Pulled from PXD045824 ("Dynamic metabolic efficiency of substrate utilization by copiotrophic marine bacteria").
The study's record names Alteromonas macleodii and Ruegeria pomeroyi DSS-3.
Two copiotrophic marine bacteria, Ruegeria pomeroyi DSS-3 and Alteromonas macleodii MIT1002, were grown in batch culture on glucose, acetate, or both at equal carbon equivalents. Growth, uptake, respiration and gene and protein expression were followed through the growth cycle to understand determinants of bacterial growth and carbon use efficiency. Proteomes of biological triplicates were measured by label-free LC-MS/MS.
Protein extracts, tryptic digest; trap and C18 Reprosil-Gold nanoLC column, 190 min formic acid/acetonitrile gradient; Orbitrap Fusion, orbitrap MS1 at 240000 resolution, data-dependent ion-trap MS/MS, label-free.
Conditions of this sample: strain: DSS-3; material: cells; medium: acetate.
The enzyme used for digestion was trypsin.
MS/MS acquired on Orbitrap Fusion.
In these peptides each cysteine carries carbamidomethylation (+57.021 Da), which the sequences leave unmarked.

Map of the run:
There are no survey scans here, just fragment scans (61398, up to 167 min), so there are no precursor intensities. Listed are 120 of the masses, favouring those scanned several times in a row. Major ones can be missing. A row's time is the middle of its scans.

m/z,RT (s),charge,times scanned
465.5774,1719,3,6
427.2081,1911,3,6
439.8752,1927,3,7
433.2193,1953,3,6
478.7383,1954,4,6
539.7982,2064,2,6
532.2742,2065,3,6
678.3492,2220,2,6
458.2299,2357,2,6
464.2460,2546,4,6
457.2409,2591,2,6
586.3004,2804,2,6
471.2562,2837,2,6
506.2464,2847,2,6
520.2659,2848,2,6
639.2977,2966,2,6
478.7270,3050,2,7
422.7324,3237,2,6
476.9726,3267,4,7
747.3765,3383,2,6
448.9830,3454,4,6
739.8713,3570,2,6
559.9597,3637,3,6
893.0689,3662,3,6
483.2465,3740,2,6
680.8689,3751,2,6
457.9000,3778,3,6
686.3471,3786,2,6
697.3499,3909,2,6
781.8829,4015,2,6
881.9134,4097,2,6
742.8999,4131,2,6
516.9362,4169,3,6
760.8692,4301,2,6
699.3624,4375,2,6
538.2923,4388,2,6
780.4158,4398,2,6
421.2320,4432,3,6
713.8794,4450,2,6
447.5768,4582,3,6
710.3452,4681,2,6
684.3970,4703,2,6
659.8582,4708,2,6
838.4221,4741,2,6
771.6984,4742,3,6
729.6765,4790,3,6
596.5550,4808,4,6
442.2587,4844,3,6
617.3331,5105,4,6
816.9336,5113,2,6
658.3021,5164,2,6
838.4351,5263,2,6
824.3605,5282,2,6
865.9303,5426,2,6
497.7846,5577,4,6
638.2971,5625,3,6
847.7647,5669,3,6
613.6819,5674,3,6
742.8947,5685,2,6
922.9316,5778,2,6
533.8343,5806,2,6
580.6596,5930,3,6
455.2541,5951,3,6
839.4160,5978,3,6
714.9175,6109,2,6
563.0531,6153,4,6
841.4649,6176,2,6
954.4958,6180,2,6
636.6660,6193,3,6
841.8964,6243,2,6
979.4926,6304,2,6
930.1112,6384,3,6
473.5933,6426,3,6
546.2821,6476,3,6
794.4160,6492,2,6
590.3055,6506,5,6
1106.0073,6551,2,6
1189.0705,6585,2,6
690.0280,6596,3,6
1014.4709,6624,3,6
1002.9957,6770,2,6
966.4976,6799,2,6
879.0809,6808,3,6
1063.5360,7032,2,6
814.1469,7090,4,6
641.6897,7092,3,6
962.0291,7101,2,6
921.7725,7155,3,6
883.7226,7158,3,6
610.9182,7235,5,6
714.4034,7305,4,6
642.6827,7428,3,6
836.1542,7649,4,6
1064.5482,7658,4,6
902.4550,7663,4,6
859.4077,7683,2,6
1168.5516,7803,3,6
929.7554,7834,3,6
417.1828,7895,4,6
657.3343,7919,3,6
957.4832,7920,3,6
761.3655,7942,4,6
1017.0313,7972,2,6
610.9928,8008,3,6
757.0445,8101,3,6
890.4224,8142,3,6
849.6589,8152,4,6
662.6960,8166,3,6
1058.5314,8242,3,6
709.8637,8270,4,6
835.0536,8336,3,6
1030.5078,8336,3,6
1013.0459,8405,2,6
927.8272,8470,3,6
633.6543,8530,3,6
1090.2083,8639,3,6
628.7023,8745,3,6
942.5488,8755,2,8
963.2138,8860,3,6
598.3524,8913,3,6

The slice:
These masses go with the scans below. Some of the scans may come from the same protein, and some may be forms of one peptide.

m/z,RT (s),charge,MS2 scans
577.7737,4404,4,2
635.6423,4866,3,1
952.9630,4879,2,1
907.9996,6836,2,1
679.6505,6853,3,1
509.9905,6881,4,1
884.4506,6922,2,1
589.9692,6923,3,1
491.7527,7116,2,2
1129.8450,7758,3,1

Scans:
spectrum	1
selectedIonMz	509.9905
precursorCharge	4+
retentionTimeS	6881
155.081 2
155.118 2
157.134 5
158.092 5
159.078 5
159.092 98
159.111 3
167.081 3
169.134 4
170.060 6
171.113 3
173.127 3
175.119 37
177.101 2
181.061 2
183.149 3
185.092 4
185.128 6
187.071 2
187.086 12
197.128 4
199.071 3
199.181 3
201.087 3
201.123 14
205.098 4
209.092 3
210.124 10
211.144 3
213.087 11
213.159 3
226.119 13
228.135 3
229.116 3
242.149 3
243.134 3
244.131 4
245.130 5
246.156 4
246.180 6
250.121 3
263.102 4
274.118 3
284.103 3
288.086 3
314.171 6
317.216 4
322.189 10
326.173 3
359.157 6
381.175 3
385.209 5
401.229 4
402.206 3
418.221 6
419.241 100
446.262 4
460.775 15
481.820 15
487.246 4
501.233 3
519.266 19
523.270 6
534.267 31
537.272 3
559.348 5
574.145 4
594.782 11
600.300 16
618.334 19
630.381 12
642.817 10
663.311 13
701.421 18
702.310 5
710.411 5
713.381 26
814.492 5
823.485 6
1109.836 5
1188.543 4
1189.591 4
Ranked matches:
#1 DKDKPDLGGFDWEDPFR | near certain, 99%
Source protein: glutaryl-CoA dehydrogenase (ETF) (gcdH, Q5LS15)
Peak labels:
- y3, 419.24
- Imm-W, 159.09
- y1, 175.12
- y4, 534.27
- y5, 663.31
- b2-18, 226.12
- b11(2+), 594.78
- int. PD, 213.09
- y2, 322.19
- y3(2+), 210.12
- b3, 359.16
- int. PF, 245.13
- y1-17, 158.09
- b2, 244.13
- int. FD, 263.10
- b4, 487.25
- b11, 1188.54
- int. PD-28, 185.09
- y3-18, 401.23
- int. GF, 205.10
- b10(2+), 537.27
- int. LG, 171.11
- int. PDL, 326.17
- int. LGG, 228.14
- int. GF-28, 177.10

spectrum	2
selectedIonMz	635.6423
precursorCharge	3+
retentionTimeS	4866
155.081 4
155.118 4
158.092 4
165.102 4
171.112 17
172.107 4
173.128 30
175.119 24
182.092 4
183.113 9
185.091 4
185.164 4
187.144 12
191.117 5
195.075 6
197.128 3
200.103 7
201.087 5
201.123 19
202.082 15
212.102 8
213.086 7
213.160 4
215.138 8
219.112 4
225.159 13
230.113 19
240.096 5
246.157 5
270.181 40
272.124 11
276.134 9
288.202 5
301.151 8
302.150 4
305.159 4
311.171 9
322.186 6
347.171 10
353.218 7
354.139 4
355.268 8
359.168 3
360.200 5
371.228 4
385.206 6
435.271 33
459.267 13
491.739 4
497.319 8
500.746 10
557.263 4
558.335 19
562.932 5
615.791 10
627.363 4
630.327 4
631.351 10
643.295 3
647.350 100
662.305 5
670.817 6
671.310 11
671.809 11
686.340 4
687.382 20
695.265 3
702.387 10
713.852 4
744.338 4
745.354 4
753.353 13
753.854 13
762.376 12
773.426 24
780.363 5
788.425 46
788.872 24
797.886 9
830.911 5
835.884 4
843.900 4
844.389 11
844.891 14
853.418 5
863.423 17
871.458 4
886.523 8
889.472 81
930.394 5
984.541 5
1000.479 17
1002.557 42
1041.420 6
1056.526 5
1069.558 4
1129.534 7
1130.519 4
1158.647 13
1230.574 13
Ranked matches:
#1 VTQAFQTEHTDPDIFR | near certain, 99%
Source protein: glutaryl-CoA dehydrogenase (ETF) (gcdH, Q5LS15)
Peak labels:
- y5, 647.35
- y3, 435.27
- a2, 173.13
- y13(2+), 788.87
- y1, 175.12
- b2, 201.12
- y7, 863.42
- y8, 1000.48
- y14-17(2+)+i, 844.89
- y12(2+)+i, 753.85
- y12(2+), 753.35
- y10, 1230.57
- y6, 762.38
- y11-17(2+)+i, 671.81
- y11-17(2+), 671.31
- y14-17(2+), 844.39
- y8(2+), 500.75
- y10(2+), 615.79
- int. QAF, 347.17
- b2-18, 183.11
- b3-18, 311.17
- int. TQA, 301.15
- y9, 1129.53
- y2, 322.19
- y11-18(2+), 670.82
- y13-17(2+), 780.36
- y2-17, 305.16
- y5-17, 630.33
- y1-17, 158.09
- int. HTD, 354.14
- y14-18(2+), 843.90
- y8-18(2+), 491.74
- y6-17, 745.35
Probable second peptide in the scan: IGVLTTEVVNAR [z=2] - b2 171.11, y2 246.16, b3 270.18, y3 360.20, y4 459.27, y5 558.34, y6 687.38, y7 788.43, y8 889.47, y9 1002.56, y11 1158.65

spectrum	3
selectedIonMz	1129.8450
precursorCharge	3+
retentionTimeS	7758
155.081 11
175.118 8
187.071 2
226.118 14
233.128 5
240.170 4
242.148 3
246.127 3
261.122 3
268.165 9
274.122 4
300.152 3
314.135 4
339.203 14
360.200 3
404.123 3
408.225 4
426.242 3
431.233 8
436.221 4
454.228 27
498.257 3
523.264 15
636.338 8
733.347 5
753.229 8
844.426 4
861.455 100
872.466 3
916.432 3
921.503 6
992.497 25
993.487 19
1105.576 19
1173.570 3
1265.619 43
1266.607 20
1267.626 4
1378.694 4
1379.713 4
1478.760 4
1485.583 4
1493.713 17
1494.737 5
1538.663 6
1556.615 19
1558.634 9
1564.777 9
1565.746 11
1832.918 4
Ranked matches:
#1 LAGFEQSPYCCGDAPGLADICLMPQIYNAR | near certain, 99%
Source protein: Maleylacetoacetate isomerase (hmgC, Q5LVM1)
Peak labels:
- y7, 861.46
- y10, 1265.62
- int. PGLAD, 454.23
- y8, 992.50
- y9, 1105.58
- b14, 1556.62
- b9, 993.49
- y12, 1493.71
- y4, 523.26
- int. PQ, 226.12
- int. PQI, 339.20
- int. PG, 155.08
- int. PGL, 268.17
- y13, 1564.78
- y7(2+), 431.23
- y5, 636.34
- y1, 175.12
- int. PYCCGD, 753.23
- int. PY-28, 233.13
- b7, 733.35
- b13, 1485.58
- y7-17, 844.43
- y11, 1378.69
- int. IC, 274.12
- int. CGDA, 404.12
- int. PY, 261.12
- int. IC-28, 246.13
- y3, 360.20
- b3, 242.15
- int. LAD, 300.15
- int. DA, 187.07

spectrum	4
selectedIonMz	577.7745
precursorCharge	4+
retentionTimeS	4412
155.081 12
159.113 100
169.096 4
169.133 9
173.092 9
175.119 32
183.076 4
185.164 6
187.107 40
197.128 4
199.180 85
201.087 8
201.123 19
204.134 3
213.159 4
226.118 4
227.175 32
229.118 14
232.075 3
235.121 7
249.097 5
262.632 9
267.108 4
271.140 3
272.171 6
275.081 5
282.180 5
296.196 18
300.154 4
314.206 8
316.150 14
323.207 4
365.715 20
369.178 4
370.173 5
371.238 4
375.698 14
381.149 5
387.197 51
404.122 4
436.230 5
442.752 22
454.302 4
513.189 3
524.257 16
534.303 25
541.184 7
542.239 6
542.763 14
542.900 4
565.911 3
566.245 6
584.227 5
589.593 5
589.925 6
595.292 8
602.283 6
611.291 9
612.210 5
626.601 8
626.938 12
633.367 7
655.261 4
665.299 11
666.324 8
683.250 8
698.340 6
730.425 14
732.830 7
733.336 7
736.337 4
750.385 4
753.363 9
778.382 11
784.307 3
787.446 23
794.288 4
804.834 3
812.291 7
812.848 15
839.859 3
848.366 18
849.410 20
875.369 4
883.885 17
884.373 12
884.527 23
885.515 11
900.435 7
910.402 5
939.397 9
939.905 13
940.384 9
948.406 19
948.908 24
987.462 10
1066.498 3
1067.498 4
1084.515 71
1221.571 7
Ranked matches:
#1 LLSVEAACNEHPSFSAAHPDR | near certain, 99%
Source protein: Maleylacetoacetate isomerase (hmgC, Q5LVM1)
Peak labels:
- int. SV-28, 159.11
- a2, 199.18
- y10, 1084.52
- y3, 387.20
- int. SV, 187.11
- b2, 227.18
- y1, 175.12
- y17(2+)+i, 948.91
- int. LS, 201.12
- y17(2+), 948.41
- y15(2+), 848.37
- b3-18, 296.20
- y16(2+), 883.89
- y4, 524.26
- y14(2+), 812.85
- int. SVE, 316.15
- int. VE, 229.12
- y10(2+), 542.76
- y17-18(2+)+i, 939.91
- y9, 987.46
- int. EA-28, 173.09
- y4(2+), 262.63
- y11(2+), 611.29
- y7, 753.36
- y17-18(2+), 939.40
- int. EA, 201.09
- b3, 314.21
- y5, 595.29
- y13(2+)+i, 733.34
- y13(2+), 732.83
- y11, 1221.57
- y8, 900.44
- int. CNEH, 541.18
- y14(3+), 542.24
- y16(3+)+i, 589.93
- y15(3+)+i, 566.25
- y11-18(2+), 602.28
- int. CN, 275.08
- int. NEH, 381.15
- y16(3+), 589.59
- y3-17, 370.17
- int. EH-18, 249.10
- int. CNE, 404.12
- int. SV-18, 169.10
- int. EH, 267.11
- int. EA-18, 183.08
- int. VEA, 300.15
- y7-17, 736.34
- y10-18+i, 1067.50
- y16-17(2+), 875.37
- y10-18, 1066.50
- y15-17(2+), 839.86
- y15(3+), 565.91
- int. AC, 232.08
Probable second peptide in the scan: LGHQGDGIAPGPVYVPR [z=3] - y2 272.17, y3 371.24, b4 436.23, y4 534.30, y5 633.37, b7 665.30, y6 730.43, b8 778.38, y7 787.45

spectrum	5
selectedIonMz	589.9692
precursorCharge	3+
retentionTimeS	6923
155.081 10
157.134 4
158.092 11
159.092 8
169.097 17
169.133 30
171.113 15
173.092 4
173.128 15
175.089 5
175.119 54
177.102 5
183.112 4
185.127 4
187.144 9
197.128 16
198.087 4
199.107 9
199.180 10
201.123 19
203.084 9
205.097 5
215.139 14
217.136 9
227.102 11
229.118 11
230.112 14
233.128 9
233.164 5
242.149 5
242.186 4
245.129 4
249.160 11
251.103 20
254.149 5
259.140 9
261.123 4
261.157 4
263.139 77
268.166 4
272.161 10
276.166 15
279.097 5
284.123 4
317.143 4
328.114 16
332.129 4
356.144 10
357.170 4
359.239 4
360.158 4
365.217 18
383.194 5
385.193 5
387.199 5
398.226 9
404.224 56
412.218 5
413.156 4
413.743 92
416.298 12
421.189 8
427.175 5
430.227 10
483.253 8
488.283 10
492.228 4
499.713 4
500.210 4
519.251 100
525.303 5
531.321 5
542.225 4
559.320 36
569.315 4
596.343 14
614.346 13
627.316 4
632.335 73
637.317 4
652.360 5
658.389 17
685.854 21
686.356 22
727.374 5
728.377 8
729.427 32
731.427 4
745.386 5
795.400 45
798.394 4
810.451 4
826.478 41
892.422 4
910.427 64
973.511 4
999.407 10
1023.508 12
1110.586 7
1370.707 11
Ranked matches:
#1 LTQSLAMLDYLDQTR | near certain, 99%
Source protein: Maleylacetoacetate isomerase (hmgC, Q5LVM1)
Peak labels:
- y4, 519.25
- y5, 632.34
- y7, 910.43
- y3, 404.22
- y1, 175.12
- y6, 795.40
- b2-18, 197.13
- y2, 276.17
- b6-18, 596.34
- b2, 215.14
- b6, 614.35
- y8, 1023.51
- y1-17, 158.09
- b4, 430.23
- int. SLA, 272.16
- a2, 187.14
- y2-17, 259.14
- b7, 745.39
- int. SLA-18, 254.15
- y3-17, 387.20
- b5-18, 525.30
- b7-18, 727.37
- b4-18, 412.22
- int. MLD, 360.16
- y7-18, 892.42
- int. TQS, 317.14
Probable second peptide in the scan: FGPEEWLKPYTVDHVAELAR [z=4] - b2 205.10, y3 359.24, y4 488.28, y5 559.32, y6 658.39, y10 1110.59, y12 1370.71

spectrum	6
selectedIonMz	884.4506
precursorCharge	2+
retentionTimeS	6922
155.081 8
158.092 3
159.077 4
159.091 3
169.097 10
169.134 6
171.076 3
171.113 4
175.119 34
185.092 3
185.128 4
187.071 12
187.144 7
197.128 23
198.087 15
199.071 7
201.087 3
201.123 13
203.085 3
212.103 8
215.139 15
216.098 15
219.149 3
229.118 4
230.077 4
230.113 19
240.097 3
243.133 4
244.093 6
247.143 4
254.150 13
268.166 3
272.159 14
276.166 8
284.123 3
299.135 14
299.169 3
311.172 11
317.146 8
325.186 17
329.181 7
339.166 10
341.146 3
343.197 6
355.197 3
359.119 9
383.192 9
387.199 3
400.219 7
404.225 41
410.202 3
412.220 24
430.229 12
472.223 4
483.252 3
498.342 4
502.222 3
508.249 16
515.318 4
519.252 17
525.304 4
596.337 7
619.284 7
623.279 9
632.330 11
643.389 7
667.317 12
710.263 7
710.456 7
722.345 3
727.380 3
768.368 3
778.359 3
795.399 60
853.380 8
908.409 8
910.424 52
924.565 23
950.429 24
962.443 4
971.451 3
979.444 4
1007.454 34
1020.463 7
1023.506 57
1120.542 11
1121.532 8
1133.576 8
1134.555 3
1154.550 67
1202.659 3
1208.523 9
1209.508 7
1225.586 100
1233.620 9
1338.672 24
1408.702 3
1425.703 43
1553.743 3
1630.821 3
The same neutral mass as scan 5, at another charge and at about the same time. Recurring here: that scan's y1, y2, y3, y4, y5, y6, y7 and y8.
Ranked matches:
#1 LTQSLAMLDYLDQTR | near certain, 99%
Source protein: Maleylacetoacetate isomerase (hmgC, Q5LVM1)
Peak labels:
- y10, 1225.59
- y9, 1154.55
- y6, 795.40
- y8, 1023.51
- y7, 910.42
- y12, 1425.70
- y3, 404.23
- y1, 175.12
- b4-18, 412.22
- y11, 1338.67
- b2-18, 197.13
- int. TQ, 230.11
- y4, 519.25
- b3-18, 325.19
- b2, 215.14
- int. QS, 216.10
- int. QS-18, 198.09
- int. SLA, 272.16
- int. TQS-18, 299.14
- int. SL, 201.12
- int. SLA-18, 254.15
- b4, 430.23
- int. QSL-18, 311.17
- y5, 632.33
- int. TQS, 317.15
- y2, 276.17
- int. TQ-18, 212.10
- b6-18, 596.34
- int. QSL, 329.18
- int. QSLA, 400.22
- a2, 187.14
- int. DQ, 244.09
- b3, 343.20
- int. LA, 185.13
- b5-18, 525.30
- int. LD, 229.12
- int. AM, 203.09
- b7-18, 727.38
- y4-17, 502.22
- y1-17, 158.09
- y3-17, 387.20

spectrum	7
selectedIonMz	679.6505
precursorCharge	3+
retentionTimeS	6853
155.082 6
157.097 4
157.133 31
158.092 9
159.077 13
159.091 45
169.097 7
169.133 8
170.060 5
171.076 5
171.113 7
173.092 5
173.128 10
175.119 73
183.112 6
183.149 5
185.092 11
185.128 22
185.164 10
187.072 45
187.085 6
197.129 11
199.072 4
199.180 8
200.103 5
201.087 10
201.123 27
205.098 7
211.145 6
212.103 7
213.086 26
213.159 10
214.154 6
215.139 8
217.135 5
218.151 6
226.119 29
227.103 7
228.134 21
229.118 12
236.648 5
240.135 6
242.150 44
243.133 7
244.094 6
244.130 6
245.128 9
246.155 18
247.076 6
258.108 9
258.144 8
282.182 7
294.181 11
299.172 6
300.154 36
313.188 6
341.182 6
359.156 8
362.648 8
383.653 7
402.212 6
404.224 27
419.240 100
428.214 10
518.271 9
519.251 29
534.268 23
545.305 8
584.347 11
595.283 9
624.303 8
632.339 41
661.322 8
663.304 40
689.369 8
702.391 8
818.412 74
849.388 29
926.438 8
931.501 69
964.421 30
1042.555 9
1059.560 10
The same neutral mass as scan 1, at another charge and at about the same time. Recurring here: that scan's b2, b3, y1, y3, y4 and y5.
Ranked matches:
#1 DKDKPDLGGFDWEDPFR | near certain, 99%
Source protein: glutaryl-CoA dehydrogenase (ETF) (gcdH, Q5LS15)
Peak labels:
- y3, 419.24
- y1, 175.12
- Imm-W, 159.09
- y5, 663.30
- y7, 964.42
- b2-18, 226.12
- y6, 849.39
- y4, 534.27
- int. LGG, 228.13
- y1-17, 158.09
- b3, 359.16
- b2-17, 227.10
- y3-17, 402.21
- int. DKP, 341.18
- b2, 244.13
- b3-18(2+), 171.08

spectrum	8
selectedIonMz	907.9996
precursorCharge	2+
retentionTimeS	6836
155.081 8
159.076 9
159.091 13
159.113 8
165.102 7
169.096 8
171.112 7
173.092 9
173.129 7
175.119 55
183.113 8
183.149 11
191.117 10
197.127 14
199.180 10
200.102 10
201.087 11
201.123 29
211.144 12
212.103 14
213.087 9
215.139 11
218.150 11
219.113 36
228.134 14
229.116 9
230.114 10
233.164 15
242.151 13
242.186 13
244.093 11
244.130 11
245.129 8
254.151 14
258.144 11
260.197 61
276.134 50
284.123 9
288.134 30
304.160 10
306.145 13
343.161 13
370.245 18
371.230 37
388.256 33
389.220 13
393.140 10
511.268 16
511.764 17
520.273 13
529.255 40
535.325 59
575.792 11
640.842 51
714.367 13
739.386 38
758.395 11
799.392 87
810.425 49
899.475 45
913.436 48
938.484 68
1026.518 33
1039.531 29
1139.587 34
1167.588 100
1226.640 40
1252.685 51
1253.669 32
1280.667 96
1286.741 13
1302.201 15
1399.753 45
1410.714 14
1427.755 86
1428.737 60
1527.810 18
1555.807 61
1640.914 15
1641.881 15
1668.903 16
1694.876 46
Ranked matches:
#1 [-17.0265]-QFNRPLAQTQLFQLK | near certain, 99%
Source protein: glutaryl-CoA dehydrogenase (ETF) (gcdH, Q5LS15)
Peak labels:
- b10, 1167.59
- b11, 1280.67
- b12, 1427.76
- b8, 938.48
- y2, 260.20
- b13, 1555.81
- y4, 535.33
- b11(2+), 640.84
- a11, 1252.69
- int. FQ, 276.13
- b7, 810.43
- a12, 1399.75
- p-17(2+), 899.48
- b4, 529.26
- b6, 739.39
- y3-17, 371.23
- y3, 388.26
- b9, 1039.53
- y3-18, 370.25
- a13, 1527.81
- b9-17(2+), 511.76
- b9-18(2+), 511.27
- b14, 1668.90
- b12-17, 1410.71
- int. QT-18, 212.10
- b9(2+), 520.27
- y11, 1286.74
- int. QLF, 389.22
- int. QL, 242.15
- b12(2+), 714.37
- y2-18, 242.19
- int. PL, 211.14
- b10-17(2+), 575.79
- int. PL-28, 183.15
- int. AQ, 200.10
- int. QT, 230.11

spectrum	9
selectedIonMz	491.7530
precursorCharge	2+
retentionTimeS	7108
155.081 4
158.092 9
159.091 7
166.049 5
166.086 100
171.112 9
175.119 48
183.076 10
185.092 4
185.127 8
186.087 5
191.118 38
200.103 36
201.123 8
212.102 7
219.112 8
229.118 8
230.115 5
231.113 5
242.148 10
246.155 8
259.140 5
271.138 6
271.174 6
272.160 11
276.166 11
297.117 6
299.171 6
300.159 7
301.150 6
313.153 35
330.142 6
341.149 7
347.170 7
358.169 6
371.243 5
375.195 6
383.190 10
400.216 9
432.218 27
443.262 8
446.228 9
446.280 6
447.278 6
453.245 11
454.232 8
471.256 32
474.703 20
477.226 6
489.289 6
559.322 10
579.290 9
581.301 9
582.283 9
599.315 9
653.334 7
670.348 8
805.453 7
Ranked matches:
#1 AQTGLQAFF | near certain, 99%
Source protein: glutaryl-CoA dehydrogenase (ETF) (gcdH, Q5LS15)
Peak labels:
- y1, 166.09
- int. AF-28, 191.12
- b2, 200.10
- y2, 313.15
- b5, 471.26
- int. TGL, 272.16
- b5-18, 453.25
- b2-17, 183.08
- int. LQ, 242.15
- b6-17, 582.28
- int. QTGL, 400.22
- b6-18, 581.30
- int. GL, 171.11
- b6, 599.32
- b5-17, 454.23
- a5, 443.26
- b7, 670.35
- int. AF, 219.11
- int. QT-18, 212.10
- b4-17, 341.15
- int. QAF, 347.17
- b4, 358.17
- b3, 301.15
- int. GLQ, 299.17
- int. QT, 230.12

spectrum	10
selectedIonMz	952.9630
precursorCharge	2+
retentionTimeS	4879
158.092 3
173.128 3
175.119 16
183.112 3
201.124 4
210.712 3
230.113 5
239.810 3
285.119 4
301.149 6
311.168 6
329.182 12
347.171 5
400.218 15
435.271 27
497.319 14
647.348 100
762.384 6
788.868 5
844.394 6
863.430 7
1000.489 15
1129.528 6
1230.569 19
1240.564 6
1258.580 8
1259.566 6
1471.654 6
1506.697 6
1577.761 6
The same neutral mass as scan 2, in a different charge state and at about the same time. The peaks in common include scan 2's y3, y5, y6, y7, y8, y9, y10 and y13(2+).
Ranked matches:
#1 VTQAFQTEHTDPDIFR | near certain, 99%
Source protein: glutaryl-CoA dehydrogenase (ETF) (gcdH, Q5LS15)
Peak labels:
- y5, 647.35
- y3, 435.27
- y10, 1230.57
- y1, 175.12
- b4, 400.22
- y8, 1000.49
- b3, 329.18
- b11, 1258.58
- y7, 863.43
- b3-18, 311.17
- y9, 1129.53
- int. TQA, 301.15
- b11-18, 1240.56
- y6, 762.38
- y14-17(2+), 844.39
- int. QAF, 347.17
- y13(2+), 788.87
- int. TQ, 230.11
- b2, 201.12
- b2-18, 183.11
- a2, 173.13
- y1-17, 158.09

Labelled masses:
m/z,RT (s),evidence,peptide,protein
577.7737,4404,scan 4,LLSVEAACNEHPSFSAAHPDR,hmgC
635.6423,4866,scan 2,VTQAFQTEHTDPDIFR,gcdH
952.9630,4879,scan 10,VTQAFQTEHTDPDIFR,gcdH
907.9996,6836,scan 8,[-17.0265]-QFNRPLAQTQLFQLK,gcdH
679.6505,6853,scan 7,DKDKPDLGGFDWEDPFR,gcdH
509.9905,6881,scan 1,DKDKPDLGGFDWEDPFR,gcdH
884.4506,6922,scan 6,LTQSLAMLDYLDQTR,hmgC
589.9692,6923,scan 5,LTQSLAMLDYLDQTR,hmgC
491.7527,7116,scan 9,AQTGLQAFF,gcdH
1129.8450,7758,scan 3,LAGFEQSPYCCGDAPGLADICLMPQIYNAR,hmgC

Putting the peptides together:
- Scans 1, 2, 7, 8, 9 and 10: 4 peptides of glutaryl-CoA dehydrogenase (ETF) (gcdH, Q5LS15). These scans cover residues 11-27, 55-70, 294-308 and 400-408 of its 408 residues.
- Scans 3, 4, 5 and 6: 3 peptides of Maleylacetoacetate isomerase (hmgC, Q5LVM1). These scans cover residues 65-79, 147-176 and 188-208 of its 213 residues.